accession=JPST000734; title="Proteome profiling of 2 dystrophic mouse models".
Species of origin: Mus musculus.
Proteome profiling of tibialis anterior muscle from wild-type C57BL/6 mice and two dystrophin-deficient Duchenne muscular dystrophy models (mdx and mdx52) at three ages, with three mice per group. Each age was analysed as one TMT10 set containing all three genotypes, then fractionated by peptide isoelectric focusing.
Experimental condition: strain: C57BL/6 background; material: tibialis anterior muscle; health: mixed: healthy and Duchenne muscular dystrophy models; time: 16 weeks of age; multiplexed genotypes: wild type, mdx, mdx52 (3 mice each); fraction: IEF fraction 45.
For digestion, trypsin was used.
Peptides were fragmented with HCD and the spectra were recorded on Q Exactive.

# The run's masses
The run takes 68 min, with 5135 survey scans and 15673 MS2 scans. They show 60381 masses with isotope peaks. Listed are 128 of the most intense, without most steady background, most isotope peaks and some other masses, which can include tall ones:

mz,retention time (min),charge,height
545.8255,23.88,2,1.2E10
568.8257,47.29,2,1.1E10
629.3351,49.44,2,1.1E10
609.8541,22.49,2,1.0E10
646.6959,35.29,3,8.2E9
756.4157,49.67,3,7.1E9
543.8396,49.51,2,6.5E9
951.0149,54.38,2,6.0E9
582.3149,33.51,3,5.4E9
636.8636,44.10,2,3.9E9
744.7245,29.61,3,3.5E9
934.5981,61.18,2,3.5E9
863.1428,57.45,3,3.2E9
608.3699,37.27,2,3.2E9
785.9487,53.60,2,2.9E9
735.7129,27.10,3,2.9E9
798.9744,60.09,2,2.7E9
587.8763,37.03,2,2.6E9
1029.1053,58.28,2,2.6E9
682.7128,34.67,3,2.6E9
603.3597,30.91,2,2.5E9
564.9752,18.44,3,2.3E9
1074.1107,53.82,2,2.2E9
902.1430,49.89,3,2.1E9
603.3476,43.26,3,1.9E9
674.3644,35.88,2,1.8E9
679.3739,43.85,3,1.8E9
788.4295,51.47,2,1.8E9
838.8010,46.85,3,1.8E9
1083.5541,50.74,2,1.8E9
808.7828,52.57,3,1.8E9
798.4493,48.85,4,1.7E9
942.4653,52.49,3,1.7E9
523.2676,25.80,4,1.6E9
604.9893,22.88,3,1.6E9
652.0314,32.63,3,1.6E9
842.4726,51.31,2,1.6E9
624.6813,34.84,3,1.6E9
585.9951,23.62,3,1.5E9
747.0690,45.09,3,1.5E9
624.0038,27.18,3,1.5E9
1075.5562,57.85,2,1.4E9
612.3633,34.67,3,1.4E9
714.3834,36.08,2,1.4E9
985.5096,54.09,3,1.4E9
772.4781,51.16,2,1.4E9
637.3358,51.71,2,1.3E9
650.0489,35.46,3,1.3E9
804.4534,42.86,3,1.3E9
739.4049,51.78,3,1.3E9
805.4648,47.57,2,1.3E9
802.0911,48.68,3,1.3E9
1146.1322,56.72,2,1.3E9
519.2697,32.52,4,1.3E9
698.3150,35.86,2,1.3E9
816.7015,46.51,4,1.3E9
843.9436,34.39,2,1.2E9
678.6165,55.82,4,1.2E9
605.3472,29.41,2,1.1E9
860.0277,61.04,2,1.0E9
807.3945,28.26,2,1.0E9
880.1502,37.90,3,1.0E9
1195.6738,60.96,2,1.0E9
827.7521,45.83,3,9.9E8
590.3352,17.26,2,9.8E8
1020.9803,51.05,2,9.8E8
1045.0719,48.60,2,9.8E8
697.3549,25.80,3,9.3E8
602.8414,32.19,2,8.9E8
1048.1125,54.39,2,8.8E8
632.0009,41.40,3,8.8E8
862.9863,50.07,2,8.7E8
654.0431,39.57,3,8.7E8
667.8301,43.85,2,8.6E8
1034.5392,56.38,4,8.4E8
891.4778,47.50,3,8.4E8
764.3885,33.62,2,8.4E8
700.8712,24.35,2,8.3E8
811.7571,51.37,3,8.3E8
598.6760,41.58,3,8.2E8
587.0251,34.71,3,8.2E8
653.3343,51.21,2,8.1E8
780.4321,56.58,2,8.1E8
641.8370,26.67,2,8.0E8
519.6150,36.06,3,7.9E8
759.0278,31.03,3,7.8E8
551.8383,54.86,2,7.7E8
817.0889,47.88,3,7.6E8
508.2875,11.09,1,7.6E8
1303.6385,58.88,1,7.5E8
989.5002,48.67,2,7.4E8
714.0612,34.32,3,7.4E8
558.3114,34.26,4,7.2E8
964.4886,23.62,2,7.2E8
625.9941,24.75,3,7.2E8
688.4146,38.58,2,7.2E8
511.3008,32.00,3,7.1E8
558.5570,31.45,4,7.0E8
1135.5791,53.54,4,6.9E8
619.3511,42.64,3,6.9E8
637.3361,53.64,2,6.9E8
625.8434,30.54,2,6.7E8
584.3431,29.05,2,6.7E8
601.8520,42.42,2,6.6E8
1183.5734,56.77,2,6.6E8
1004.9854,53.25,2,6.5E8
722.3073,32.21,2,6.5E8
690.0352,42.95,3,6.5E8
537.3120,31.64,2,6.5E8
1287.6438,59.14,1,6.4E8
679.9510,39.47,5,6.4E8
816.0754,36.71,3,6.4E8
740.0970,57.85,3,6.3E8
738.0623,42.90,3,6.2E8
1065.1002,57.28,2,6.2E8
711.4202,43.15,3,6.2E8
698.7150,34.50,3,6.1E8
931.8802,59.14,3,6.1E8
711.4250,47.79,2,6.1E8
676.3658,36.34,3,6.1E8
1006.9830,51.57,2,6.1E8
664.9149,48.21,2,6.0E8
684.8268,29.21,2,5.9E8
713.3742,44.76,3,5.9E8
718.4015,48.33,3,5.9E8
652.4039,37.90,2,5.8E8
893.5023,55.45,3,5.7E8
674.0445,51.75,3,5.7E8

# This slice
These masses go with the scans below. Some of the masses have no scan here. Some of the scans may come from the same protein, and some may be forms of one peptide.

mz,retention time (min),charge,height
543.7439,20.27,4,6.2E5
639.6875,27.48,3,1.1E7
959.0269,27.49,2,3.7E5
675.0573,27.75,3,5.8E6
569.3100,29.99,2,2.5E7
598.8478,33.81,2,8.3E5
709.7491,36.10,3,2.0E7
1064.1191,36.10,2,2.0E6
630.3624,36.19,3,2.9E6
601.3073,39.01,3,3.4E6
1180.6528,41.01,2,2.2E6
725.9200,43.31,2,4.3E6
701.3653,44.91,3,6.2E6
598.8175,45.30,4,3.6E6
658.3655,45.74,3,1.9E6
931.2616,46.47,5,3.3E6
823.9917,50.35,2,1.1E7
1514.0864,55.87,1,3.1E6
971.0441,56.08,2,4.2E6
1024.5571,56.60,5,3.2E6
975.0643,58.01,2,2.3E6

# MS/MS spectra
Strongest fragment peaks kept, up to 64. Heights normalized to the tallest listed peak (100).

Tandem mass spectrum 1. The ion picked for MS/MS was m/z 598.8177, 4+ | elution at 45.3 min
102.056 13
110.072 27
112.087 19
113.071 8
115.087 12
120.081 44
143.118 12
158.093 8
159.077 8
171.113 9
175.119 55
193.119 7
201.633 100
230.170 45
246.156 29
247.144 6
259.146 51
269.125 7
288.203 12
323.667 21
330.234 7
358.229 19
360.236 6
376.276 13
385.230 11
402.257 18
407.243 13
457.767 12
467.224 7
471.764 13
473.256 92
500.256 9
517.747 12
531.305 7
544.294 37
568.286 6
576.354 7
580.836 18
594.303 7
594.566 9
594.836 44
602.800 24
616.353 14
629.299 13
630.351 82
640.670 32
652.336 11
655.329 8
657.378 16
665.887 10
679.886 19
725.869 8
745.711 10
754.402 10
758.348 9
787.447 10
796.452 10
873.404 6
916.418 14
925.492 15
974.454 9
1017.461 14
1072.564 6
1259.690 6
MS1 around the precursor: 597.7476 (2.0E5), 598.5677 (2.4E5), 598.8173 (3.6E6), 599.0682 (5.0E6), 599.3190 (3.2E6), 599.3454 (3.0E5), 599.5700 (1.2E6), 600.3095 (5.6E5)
Matched peaks: Imm-E 102.056, Imm-R-NH3 112.087, Imm-F 120.081, int. VA-CO 143.118, y1-NH3 158.093, int. TG 159.077, int. VA 171.113, y1 175.119, y3-NH3^2+ 193.119, y3^2+ 201.633, tag ion 230.170, y2 246.156, int. FV 247.144, y4^2+ 259.146, y5^2+ 323.667, a1 330.234, b1 358.229, y3-NH3 385.230, y3 402.257, b5^2+ 407.243, y8^2+ 467.224, b6^2+ 471.764, b2 473.256, y4-NH3 500.256, y9^2+ 517.747, b3 544.294, b8^2+ 594.836, y11^2+ 602.800, y5-NH3 629.299, b9^2+ 630.351, y17^3+ 640.670, y12^2+ 652.336, b4 657.378, b10^2+ 679.886, y13^2+ 725.869, y6-NH3 758.348, b5-NH3 796.452, y8-NH3 916.418, b6-NH3 925.492, y9-NH3 1017.461, b7-NH3 1072.564, b9 1259.690
Candidates, best first: {"[TMT6plex]-QDALREFVAVTGTEEDRAR": 0.99}
Source protein: NSFL1 cofactor p47 (Nsfl1c, Q9CZ44)

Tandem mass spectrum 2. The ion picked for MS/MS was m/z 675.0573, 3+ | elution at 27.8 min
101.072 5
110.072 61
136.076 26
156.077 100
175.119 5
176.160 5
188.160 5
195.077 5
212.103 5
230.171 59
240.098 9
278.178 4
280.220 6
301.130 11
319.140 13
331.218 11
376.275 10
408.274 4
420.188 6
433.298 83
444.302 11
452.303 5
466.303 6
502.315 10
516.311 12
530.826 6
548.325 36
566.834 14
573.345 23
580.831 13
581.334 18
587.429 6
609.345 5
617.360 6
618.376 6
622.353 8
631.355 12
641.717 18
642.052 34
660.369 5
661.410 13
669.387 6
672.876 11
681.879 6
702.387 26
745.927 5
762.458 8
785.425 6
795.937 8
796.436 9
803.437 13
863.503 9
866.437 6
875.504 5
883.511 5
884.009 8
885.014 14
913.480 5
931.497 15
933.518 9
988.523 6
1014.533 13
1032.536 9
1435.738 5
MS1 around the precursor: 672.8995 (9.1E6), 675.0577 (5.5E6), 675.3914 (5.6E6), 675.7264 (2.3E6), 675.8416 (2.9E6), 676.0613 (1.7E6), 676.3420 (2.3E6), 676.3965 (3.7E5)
Matched peaks: tag ion 230.171, y1 376.275, b2^2+ 408.274, y2 433.298, b4^2+ 516.311, y3 548.325, b5^2+ 580.831, b5^2+ isotope 581.334, b1 587.429, b6-H2O^2+ 622.353, b6^2+ 631.355, y4 661.410, prec-NH3^3+ 669.387, b7-H2O^2+ 672.876, b7^2+ 681.879, y5 762.458, b9^2+ 795.937, b9^2+ isotope 796.436, y6 863.503
Candidates, best first: {"[TMT6plex]-K[TMT6plex]K[Succinyl]SEETTIDGK[TMT6plex]": 0.90}
Source protein: Triadin (Trdn, E9Q9K5)

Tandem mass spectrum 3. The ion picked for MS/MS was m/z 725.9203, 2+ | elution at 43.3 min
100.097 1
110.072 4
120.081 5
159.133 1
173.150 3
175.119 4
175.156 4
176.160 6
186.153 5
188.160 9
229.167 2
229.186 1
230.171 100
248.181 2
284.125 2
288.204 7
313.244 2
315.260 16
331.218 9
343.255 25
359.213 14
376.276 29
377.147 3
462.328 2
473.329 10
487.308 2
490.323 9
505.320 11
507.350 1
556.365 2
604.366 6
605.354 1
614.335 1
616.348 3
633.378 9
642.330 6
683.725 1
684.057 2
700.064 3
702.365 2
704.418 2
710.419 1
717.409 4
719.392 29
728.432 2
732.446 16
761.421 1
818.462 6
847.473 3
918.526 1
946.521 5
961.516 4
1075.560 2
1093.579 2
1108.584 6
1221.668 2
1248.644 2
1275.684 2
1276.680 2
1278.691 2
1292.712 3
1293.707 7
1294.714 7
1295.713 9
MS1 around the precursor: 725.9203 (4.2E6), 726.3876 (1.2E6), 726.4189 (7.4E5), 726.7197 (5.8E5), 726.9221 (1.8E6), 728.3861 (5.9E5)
Matched peaks: Imm-F 120.081, tag ion 230.171, a1 315.260, b1 343.255, y1 376.276, int. FND 377.147, a2 462.328, y2-H2O 487.308, b2 490.323, y2 505.320, b3 604.366, y3-NH3 616.348, y3 633.378, b4-NH3 702.365, prec-NH3^2+ 717.409, b4 719.392, y4 732.446, b5 818.462, y5 847.473, a6 918.526, b6 946.521, y6 961.516, b7 1075.560, y7 1108.584
Candidates, best first: {"[TMT6plex]-LFNDVQEK[TMT6plex]": 0.99}
Source protein: RNA cytidine acetyltransferase (Nat10, Q8K224)

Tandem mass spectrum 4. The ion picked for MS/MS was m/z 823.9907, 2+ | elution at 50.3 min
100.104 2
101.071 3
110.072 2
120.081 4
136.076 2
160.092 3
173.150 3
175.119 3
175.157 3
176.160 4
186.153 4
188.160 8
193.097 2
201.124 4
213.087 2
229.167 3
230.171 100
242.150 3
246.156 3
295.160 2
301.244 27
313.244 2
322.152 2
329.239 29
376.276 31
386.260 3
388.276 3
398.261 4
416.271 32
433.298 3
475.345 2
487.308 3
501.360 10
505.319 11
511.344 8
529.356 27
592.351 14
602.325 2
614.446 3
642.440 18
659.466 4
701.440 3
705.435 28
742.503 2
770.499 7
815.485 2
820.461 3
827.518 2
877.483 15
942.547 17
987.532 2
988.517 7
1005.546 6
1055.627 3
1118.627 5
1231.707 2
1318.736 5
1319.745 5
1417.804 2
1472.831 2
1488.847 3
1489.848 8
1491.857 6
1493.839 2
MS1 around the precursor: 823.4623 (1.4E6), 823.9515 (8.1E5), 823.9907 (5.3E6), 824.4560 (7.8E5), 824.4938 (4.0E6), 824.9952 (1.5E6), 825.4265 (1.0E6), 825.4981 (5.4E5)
Matched peaks: Imm-Q 101.071, int. SL 201.124, tag ion 230.171, int. LQ 242.150, a1 301.244, b1 329.239, y1 376.276, a2 388.276, b2-H2O 398.261, b2 416.271, y2-H2O 487.308, a3 501.360, y2 505.319, b3-H2O 511.344, b3 529.356, y3 592.351, a4 614.446, b4 642.440, y4 705.435, a5 742.503, b5 770.499, prec-NH3^2+ 815.485, y5 820.461, b6 827.518, y6 877.483, b7 942.547, y7-H2O 987.532, y7-NH3 988.517, y7 1005.546, b8 1055.627, y8 1118.627, y9 1231.707, y10 1318.736, y10 isotope 1319.745
Candidates, best first: {"[TMT6plex]-VSLLQGDLSEK[TMT6plex]": 0.99}
Source protein: ELKS/Rab6-interacting/CAST family member 1 (Erc1, Q99MI1)

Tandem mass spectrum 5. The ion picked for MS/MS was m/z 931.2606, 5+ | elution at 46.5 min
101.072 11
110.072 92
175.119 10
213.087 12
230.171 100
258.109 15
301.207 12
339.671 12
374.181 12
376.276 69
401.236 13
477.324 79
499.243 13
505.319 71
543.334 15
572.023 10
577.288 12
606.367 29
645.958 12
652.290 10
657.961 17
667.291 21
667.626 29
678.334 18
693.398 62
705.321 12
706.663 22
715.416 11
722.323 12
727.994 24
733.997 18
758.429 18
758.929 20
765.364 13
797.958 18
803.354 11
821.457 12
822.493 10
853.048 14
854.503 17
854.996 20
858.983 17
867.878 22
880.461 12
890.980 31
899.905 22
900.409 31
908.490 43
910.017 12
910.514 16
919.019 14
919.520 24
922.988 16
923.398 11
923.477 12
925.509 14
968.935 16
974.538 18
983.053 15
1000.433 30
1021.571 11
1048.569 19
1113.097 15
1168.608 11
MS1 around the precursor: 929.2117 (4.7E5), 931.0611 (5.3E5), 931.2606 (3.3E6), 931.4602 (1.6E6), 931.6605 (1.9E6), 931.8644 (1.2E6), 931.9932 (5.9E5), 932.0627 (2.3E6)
Matched peaks: Imm-Q 101.072, Imm-H 110.072, tag ion 230.171, int. QE 258.109, b1 301.207, y1 376.276, y2 477.324, b3 577.288, y3 606.367, b16^3+ 667.291, b16^3+ isotope 667.626, b4 678.334, y4 693.398, int. ELK[TMT6plex]D 715.416, b18^3+ 733.997, b5 765.364, y10^2+ 797.958, b13^2+ 803.354, y5 821.457, y11^2+ 854.503, b14^2+ 867.878, y6 908.490, y12-H2O^2+ 910.017, y12-NH3^2+ 910.514, y12^2+ 919.019, y12^2+ isotope 919.520, b15-NH3^2+ 923.398, y13-NH3^2+ 974.538, y13^2+ 983.053, b16^2+ 1000.433, y7 1021.571, y14^2+ 1048.569, y15^2+ 1113.097, y16-NH3^2+ 1168.608
Candidates, best first: {"[TMT6plex]-AM[Oxidation]ETSTQSSGDHQEQHISVQEMQELK[TMT6plex]DTLSQSETK[TMT6plex] selected as M+1": 0.90, "[TMT6plex]-AM[Oxidation]ETSTQSSGDHQEQHISVQ[Deamidated]EMQELK[TMT6plex]DTLSQSETK[TMT6plex]": 0.05}
The extra dalton could be deamidation or an isotope peak.
Source protein: Nucleoprotein TPR (Tpr, F6ZDS4)

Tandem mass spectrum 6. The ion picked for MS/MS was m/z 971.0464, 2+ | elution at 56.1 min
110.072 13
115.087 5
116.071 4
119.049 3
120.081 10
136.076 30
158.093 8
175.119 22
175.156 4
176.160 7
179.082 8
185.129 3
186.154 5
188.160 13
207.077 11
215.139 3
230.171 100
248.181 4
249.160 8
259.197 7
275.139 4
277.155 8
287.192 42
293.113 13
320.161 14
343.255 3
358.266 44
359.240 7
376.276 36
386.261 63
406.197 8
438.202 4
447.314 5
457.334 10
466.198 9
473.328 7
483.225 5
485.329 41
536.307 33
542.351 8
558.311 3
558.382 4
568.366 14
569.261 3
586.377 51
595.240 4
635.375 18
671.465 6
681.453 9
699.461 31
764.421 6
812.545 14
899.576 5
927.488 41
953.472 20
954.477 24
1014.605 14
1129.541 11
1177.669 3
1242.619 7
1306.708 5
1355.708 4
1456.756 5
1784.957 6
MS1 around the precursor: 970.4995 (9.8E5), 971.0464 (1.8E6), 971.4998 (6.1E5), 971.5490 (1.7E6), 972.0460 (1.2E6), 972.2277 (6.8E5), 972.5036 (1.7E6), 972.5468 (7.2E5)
Matched peaks: Imm-Y 136.076, int. TL 215.139, tag ion 230.171, a1 259.197, b1 287.192, int. YE 293.113, a2 358.266, y1 376.276, b2 386.261, a3 457.334, b3 485.329, y2 536.307, a4 558.382, b4-H2O 568.366, b4 586.377, y3 635.375, a5 671.465, b5-H2O 681.453, b5 699.461, y4 764.421, b6 812.545, b7 899.576, y5 927.488, b8 1014.605, y7 1129.541, b9 1177.669, y8 1242.619, b10 1306.708, y9 1355.708, y10 1456.756
Candidates, best first: {"[TMT6plex]-GVVTLLSDYEVC[Carbamidomethyl]K[TMT6plex]": 0.99}
Source protein: mRNA turnover protein 4 homolog (Mrto4, Q9D0I8)

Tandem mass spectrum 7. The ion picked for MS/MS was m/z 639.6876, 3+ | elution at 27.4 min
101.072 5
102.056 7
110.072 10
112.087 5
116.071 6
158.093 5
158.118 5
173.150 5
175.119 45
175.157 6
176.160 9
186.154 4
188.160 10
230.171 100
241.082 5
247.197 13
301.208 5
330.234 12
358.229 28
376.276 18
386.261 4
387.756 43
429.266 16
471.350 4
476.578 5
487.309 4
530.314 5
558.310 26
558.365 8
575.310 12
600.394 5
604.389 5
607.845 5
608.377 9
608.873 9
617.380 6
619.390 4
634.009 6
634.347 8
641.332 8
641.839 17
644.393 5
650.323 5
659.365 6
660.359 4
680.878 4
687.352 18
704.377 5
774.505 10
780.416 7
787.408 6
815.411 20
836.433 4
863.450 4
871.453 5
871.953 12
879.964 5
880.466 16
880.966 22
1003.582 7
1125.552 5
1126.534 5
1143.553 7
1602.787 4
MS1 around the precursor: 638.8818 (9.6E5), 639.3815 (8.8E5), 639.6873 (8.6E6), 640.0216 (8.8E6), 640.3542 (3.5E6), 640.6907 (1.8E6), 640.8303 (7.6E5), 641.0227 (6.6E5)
Matched peaks: Imm-Q 101.072, Imm-E 102.056, Imm-R-NH3 112.087, y1-NH3 158.093, y1 175.119, tag ion 230.171, a1 330.234, b1 358.229, y4^2+ 387.756, b2 429.266, int. LK[TMT6plex] 471.350, int. K[TMT6plex]E 487.309, a3 530.314, b3 558.310, int. LK[TMT6plex]E 600.394, prec-NH3^3+ 634.009, prec-NH3^3+ isotope 634.347, y3-NH3 644.393, b4 687.352, y4 774.505, y11^2+ 780.416, b5 815.411, b11-NH3^2+ 863.450, y6 1003.582, b8 1143.553
Candidates, best first: {"[TMT6plex]-QAEEQVNDLK[TMT6plex]ER": 0.99}
Source protein: Nucleoprotein TPR (Tpr, F6ZDS4)

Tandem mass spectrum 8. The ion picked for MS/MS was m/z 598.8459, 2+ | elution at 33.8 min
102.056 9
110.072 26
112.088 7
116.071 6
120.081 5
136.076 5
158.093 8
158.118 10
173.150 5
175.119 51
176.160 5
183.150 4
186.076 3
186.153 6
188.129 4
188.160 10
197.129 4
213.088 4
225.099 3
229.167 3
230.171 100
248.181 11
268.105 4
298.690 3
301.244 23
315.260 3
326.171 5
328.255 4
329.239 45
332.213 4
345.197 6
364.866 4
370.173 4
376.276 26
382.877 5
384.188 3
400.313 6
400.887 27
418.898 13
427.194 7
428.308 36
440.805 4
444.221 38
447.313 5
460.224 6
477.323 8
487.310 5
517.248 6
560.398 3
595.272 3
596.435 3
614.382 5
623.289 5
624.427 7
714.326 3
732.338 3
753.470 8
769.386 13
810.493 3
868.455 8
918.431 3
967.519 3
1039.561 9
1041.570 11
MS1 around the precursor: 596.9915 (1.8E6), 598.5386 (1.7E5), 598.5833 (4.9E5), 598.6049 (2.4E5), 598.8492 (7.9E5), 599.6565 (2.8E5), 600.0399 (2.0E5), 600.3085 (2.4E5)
Matched peaks: Imm-E 102.056, Imm-R-NH3 112.088, y1-NH3 158.093, y1 175.119, tag ion 230.171, a1 301.244, int. PVE 326.171, b1 329.239, y3-NH3 370.173, a2 400.313, y4-NH3 427.194, b2 428.308, y4 444.221, int. PVEGPD 595.272, a4 596.435, b4 624.427, b5 753.470, y7 769.386, b6 810.493, y8 868.455
Candidates, best first: {"[TMT6plex]-VVPVEGPDR": 0.99}
Source protein: Tenascin XB (Tnxb, A0A5F8MPH8)

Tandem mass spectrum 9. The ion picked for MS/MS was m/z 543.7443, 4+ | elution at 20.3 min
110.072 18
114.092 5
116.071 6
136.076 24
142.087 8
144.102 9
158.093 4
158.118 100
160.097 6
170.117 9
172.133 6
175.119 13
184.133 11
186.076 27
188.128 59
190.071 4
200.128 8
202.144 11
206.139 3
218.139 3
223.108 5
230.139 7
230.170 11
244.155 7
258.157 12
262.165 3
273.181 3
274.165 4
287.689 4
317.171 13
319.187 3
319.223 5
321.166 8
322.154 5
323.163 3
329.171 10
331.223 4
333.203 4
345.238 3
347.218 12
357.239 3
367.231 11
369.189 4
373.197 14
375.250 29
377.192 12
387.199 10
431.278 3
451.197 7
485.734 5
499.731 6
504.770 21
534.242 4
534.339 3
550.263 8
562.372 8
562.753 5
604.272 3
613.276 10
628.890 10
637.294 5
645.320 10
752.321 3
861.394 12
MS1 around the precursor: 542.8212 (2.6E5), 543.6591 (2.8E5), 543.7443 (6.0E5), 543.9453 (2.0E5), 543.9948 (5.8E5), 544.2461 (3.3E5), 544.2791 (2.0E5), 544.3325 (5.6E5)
Matched peaks: Imm-H 110.072, Imm-Y 136.076, y1-NH3 158.093, y1 175.119, tag ion 230.170, y2-CH4SO 258.157, y2 322.154, b3^2+ 323.163, b1 367.231, y3-CH4SO 387.199, y3 451.197, b6^2+ 499.731, b7-H2O^2+ 534.242, y4-CH4SO 550.263, b8-H2O^2+ 562.753, b9-H2O^2+ 613.276, y5-CH4SO 637.294, b3 645.320, y6-CH4SO 752.321, b5 861.394
Candidates, best first: {"[TMT6plex]-HYDTDHSGTIN[Deamidated]SYEM[Oxidation]R": 0.45}
Source protein: Calpain-3 (Capn3, Q64691), if the peptide is right

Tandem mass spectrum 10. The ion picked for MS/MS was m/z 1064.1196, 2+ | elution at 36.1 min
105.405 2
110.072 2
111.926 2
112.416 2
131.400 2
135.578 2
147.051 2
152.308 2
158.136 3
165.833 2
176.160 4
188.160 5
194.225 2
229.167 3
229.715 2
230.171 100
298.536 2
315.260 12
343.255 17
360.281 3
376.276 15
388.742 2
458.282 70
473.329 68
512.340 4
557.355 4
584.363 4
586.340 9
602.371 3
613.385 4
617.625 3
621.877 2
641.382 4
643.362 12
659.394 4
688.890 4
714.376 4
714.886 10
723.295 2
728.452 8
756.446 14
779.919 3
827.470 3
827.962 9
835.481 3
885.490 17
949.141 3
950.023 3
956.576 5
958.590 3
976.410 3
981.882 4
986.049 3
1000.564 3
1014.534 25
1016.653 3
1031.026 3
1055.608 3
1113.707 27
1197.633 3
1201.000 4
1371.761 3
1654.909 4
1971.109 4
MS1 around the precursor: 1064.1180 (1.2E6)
Matched peaks: tag ion 230.171, a1 315.260, b1 343.255, y1 376.276, b2 458.282, y2 473.329, int. PGK[TMT6plex] 512.340, y6^2+ 557.355, y3-H2O 584.363, b3 586.340, y3 602.371, y7^2+ 621.877, int. EPGK[TMT6plex] 641.382, b4 643.362, a5 728.452, b5 756.446, b11^2+ 827.962, y11^2+ 835.481, b6 885.490, b7 1014.534, y5 1016.653, prec-NH3^2+ 1055.608, y6 1113.707, b11 1654.909
Candidates, best first: {"[TMT6plex]-IDQGLEEPGK[TMT6plex]EPK[TMT6plex]": 0.98}
Source protein: Nestin (Nes, Q6P5H2)

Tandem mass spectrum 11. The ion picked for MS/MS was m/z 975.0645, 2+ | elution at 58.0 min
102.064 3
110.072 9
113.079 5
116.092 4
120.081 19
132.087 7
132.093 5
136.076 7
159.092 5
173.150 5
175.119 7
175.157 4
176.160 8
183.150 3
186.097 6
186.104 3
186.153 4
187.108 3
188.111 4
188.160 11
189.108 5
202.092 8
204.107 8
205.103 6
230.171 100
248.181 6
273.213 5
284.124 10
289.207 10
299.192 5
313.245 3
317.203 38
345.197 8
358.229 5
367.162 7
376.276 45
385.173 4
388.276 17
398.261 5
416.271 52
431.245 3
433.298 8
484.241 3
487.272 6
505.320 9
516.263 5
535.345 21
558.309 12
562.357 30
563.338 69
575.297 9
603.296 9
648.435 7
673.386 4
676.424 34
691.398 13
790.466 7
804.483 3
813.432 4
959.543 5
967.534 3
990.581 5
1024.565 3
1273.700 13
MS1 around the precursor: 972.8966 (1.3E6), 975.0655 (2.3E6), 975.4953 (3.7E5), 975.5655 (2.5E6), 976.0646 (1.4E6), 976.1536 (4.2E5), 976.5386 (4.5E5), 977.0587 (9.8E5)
Matched peaks: Imm-F 120.081, Imm-W 159.092, tag ion 230.171, int. PAD 284.124, a1 289.207, b1 317.203, y1 376.276, int. PADT 385.173, a2 388.276, b2-H2O 398.261, b2 416.271, int. PADTV 484.241, a3 535.345, y2 562.357, b3 563.338, y3-H2O 673.386, b4 676.424, y3 691.398, y4 790.466, b7 959.543, y6 990.581, y9 1273.700
Candidates, best first: {"[TMT6plex]-SVFLPADTVVEWK[TMT6plex]": 0.99}
Source protein: Starch-binding domain-containing protein 1 (Stbd1, Q8C7E7)

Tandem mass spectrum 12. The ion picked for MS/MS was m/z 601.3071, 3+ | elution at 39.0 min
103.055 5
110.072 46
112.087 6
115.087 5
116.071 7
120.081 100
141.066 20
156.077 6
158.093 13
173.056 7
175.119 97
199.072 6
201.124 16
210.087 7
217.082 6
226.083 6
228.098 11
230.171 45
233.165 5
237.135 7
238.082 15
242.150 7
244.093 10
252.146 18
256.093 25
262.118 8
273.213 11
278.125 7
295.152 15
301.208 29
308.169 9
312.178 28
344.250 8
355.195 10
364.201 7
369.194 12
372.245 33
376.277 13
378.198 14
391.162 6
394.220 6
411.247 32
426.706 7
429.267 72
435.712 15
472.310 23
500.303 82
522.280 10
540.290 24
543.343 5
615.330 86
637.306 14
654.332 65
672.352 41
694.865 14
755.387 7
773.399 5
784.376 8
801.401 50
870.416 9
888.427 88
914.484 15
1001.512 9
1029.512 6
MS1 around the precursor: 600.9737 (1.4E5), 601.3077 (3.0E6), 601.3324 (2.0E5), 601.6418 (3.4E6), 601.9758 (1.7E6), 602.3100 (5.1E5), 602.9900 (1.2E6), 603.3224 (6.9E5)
Matched peaks: Imm-H 110.072, Imm-R-NH3 112.087, Imm-F 120.081, y1-NH3 158.093, int. DG 173.056, y1 175.119, int. TD-H2O 199.072, int. TD 217.082, int. NE-H2O 226.083, tag ion 230.171, int. VH 237.135, int. NE 244.093, int. FN 262.118, a1 273.213, y2-NH3 295.152, b1 301.208, y2 312.178, a2 344.250, b2 372.245, int. FNE 391.162, y3-NH3 394.220, y3 411.247, b3 429.267, a4 472.310, b4 500.303, y4-H2O 522.280, y4 540.290, b5 615.330, y5-NH3 637.306, y5 654.332, b6 672.352, b7-H2O 755.387, b7 773.399, y6-NH3 784.376, y6 801.401, b8-H2O 870.416, b8 888.427, y7 914.484, b9 1001.512, y8 1029.512
Candidates, best first: {"[TMT6plex]-AAGADGTDLFNEVHR": 0.99}
Source protein: Cytochrome b5 reductase 4 (Cyb5r4, Q3TDX8)

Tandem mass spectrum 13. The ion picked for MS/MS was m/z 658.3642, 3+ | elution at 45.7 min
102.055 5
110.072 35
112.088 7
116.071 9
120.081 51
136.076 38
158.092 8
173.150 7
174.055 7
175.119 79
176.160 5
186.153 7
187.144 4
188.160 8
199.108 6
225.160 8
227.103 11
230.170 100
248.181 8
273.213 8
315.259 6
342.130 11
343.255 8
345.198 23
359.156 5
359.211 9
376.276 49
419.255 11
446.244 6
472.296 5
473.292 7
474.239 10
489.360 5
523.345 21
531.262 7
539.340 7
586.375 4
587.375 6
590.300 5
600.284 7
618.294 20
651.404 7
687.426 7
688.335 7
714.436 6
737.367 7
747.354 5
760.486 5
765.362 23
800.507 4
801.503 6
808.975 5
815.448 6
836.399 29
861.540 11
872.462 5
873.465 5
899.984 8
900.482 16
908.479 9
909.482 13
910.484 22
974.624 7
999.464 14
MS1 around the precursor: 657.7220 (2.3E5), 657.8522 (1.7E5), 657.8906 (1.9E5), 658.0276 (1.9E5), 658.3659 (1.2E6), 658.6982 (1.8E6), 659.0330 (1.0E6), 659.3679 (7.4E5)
Matched peaks: Imm-E 102.055, Imm-R-NH3 112.088, Imm-F 120.081, Imm-Y 136.076, y1-NH3 158.092, y1 175.119, tag ion 230.170, b1 345.198, a2 446.244, int. K[TMT6plex]D 473.292, b2 474.239, b3 531.262, int. IK[TMT6plex]D 586.375, a4 590.300, b4-H2O 600.284, b4 618.294, int. TIK[TMT6plex]D 687.426, a5 737.367, b5-H2O 747.354, y4 760.486, b5 765.362, b6 836.399, y5 861.540, b12^2+ 899.984, b12^2+ isotope 900.482, y6 974.624, b7 999.464
Candidates, best first: {"[TMT6plex]-DEGSFAYLTIK[TMT6plex]DR": 0.99}
Source protein: Damage-control phosphatase ARMT1 (Armt1, A6H630)

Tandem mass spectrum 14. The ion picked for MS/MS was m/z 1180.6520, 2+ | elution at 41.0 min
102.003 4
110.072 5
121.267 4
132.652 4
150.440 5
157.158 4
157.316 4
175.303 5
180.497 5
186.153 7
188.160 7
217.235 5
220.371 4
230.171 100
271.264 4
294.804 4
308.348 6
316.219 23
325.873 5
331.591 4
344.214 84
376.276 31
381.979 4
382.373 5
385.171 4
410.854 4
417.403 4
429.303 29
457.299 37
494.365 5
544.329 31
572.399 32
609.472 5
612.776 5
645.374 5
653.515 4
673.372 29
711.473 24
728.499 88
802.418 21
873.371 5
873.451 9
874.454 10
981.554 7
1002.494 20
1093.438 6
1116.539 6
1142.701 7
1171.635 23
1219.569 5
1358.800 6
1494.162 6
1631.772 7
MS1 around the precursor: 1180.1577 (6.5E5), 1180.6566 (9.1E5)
Matched peaks: tag ion 230.171, a1 316.219, b1 344.214, y1 376.276, a2 429.303, b2 457.299, b3 544.329, y3 572.399, a4 645.374, b4 673.372, y4-NH3 711.473, y4 728.499, b5 802.418, b6 873.451, b6 isotope 874.454, b7 1002.494, b8 1116.539, y8 1142.701, prec-NH3^2+ 1171.635
Candidates, best first: {"[TMT6plex]-NLSEEAENTISVDRPVK[TMT6plex] selected as M+1": 0.99}
Source protein: Calpain-3 (Capn3, Q64691)

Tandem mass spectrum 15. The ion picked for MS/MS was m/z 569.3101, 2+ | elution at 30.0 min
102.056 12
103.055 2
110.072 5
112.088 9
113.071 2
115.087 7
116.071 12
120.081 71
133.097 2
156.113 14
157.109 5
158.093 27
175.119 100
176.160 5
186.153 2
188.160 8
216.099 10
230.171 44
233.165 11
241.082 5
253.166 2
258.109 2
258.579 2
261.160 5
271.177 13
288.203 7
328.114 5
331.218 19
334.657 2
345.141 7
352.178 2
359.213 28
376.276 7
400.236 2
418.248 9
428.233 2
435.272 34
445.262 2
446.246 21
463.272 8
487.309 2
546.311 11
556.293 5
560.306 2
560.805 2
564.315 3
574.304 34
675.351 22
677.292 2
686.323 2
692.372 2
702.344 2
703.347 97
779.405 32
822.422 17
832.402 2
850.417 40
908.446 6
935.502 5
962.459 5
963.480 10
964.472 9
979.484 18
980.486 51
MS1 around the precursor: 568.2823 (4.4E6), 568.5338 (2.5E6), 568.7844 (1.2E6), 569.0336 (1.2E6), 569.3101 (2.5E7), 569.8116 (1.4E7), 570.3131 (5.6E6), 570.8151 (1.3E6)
Matched peaks: Imm-E 102.056, Imm-R-NH3 112.088, Imm-F 120.081, y1-H2O 157.109, y1-NH3 158.093, y1 175.119, int. SQ 216.099, tag ion 230.171, int. FL-CO 233.165, int. QE 258.109, int. FL 261.160, y2-NH3 271.177, y2 288.203, a1 331.218, int. SQE 345.141, b1 359.213, a2 418.248, b2-H2O 428.233, y3 435.272, b2 446.246, a3 546.311, b3-H2O 556.293, prec-H2O^2+ 560.306, prec-H2O^2+ isotope 560.805, y4 564.315, b3 574.304, y5-NH3 675.351, b4-NH3 686.323, y5 692.372, b4 703.347, y6 779.405, a5 822.422, b5-H2O 832.402, b5 850.417
Candidates, best first: {"[TMT6plex]-ESQEFLR": 0.99}
Source protein: Nestin (Nes, Q6P5H2)

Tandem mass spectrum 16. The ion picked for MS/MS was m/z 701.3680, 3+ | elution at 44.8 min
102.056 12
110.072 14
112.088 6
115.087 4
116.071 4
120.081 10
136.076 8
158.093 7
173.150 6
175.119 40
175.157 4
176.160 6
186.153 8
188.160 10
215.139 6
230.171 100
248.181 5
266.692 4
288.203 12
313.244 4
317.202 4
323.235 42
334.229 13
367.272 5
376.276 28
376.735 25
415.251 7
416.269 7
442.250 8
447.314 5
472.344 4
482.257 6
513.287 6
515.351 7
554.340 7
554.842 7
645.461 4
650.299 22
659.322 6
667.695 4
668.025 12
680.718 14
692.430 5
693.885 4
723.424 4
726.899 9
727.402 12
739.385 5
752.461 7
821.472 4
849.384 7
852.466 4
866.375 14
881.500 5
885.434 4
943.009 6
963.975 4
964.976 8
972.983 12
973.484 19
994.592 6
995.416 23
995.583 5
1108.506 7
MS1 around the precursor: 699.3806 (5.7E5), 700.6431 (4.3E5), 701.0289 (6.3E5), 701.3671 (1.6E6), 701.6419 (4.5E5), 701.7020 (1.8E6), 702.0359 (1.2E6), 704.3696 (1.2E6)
Matched peaks: Imm-E 102.056, Imm-R-NH3 112.088, Imm-Y 136.076, y1-NH3 158.093, y1 175.119, tag ion 230.171, y2^2+ 266.692, b1 317.202, y4^2+ 376.735, y2-NH3 515.351, y7^2+ 554.340, y7^2+ isotope 554.842, b3 650.299, y10^2+ 726.899, y10^2+ isotope 727.402, y4 752.461, b5 866.375, y5 881.500, y6 994.592, b6 995.416, b7 1108.506
Candidates, best first: {"[TMT6plex]-SW[Dioxidation]DSEEILEGYK[TMT6plex]R": 0.90}
Source protein: Asparagine--tRNA ligase, cytoplasmic (Nars1, Q8BP47)

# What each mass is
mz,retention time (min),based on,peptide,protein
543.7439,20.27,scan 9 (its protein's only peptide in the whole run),[TMT6plex]-HYDTDHSGTIN[Deamidated]SYEM[Oxidation]R (only a guess),"Capn3, if the peptide is right (rests on one peptide)"
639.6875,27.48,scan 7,[TMT6plex]-QAEEQVNDLK[TMT6plex]ER,Tpr
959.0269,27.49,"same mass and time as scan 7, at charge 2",[TMT6plex]-QAEEQVNDLK[TMT6plex]ER,Tpr
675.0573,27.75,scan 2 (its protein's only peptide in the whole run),[TMT6plex]-K[TMT6plex]K[Succinyl]SEETTIDGK[TMT6plex],Trdn (rests on one peptide)
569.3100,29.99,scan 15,[TMT6plex]-ESQEFLR,Nes
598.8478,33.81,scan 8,[TMT6plex]-VVPVEGPDR,Tnxb
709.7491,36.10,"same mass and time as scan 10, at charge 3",[TMT6plex]-IDQGLEEPGK[TMT6plex]EPK[TMT6plex],Nes
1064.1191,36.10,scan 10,[TMT6plex]-IDQGLEEPGK[TMT6plex]EPK[TMT6plex],Nes
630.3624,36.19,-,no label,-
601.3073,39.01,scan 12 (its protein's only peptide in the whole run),[TMT6plex]-AAGADGTDLFNEVHR,Cyb5r4 (rests on one peptide)
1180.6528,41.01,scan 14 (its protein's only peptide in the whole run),[TMT6plex]-NLSEEAENTISVDRPVK[TMT6plex] selected as M+1,Capn3 (rests on one peptide)
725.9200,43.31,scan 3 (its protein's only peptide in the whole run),[TMT6plex]-LFNDVQEK[TMT6plex],Nat10 (rests on one peptide)
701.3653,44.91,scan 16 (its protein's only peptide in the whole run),[TMT6plex]-SW[Dioxidation]DSEEILEGYK[TMT6plex]R,Nars1 (rests on one peptide)
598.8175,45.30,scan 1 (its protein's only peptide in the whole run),[TMT6plex]-QDALREFVAVTGTEEDRAR,Nsfl1c (rests on one peptide)
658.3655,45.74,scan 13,[TMT6plex]-DEGSFAYLTIK[TMT6plex]DR,Armt1
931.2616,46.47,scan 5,[TMT6plex]-AM[Oxidation]ETSTQSSGDHQEQHISVQEMQELK[TMT6plex]DTLSQSETK[TMT6plex] selected as M+1,Tpr
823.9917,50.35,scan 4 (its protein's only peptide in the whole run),[TMT6plex]-VSLLQGDLSEK[TMT6plex],Erc1 (rests on one peptide)
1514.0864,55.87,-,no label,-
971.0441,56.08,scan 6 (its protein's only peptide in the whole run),[TMT6plex]-GVVTLLSDYEVC[Carbamidomethyl]K[TMT6plex],Mrto4 (rests on one peptide)
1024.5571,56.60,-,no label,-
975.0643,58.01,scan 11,[TMT6plex]-SVFLPADTVVEWK[TMT6plex],Stbd1

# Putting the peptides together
- Scans 5 and 7: 2 peptides of Nucleoprotein TPR (Tpr, F6ZDS4). These scans cover residues 1017-1028 and 1529-1563 of its 2431 residues.
- Scans 10 and 15: 2 peptides of Nestin (Nes, Q6P5H2). These scans cover residues 956-962 and 1390-1402 of its 1864 residues.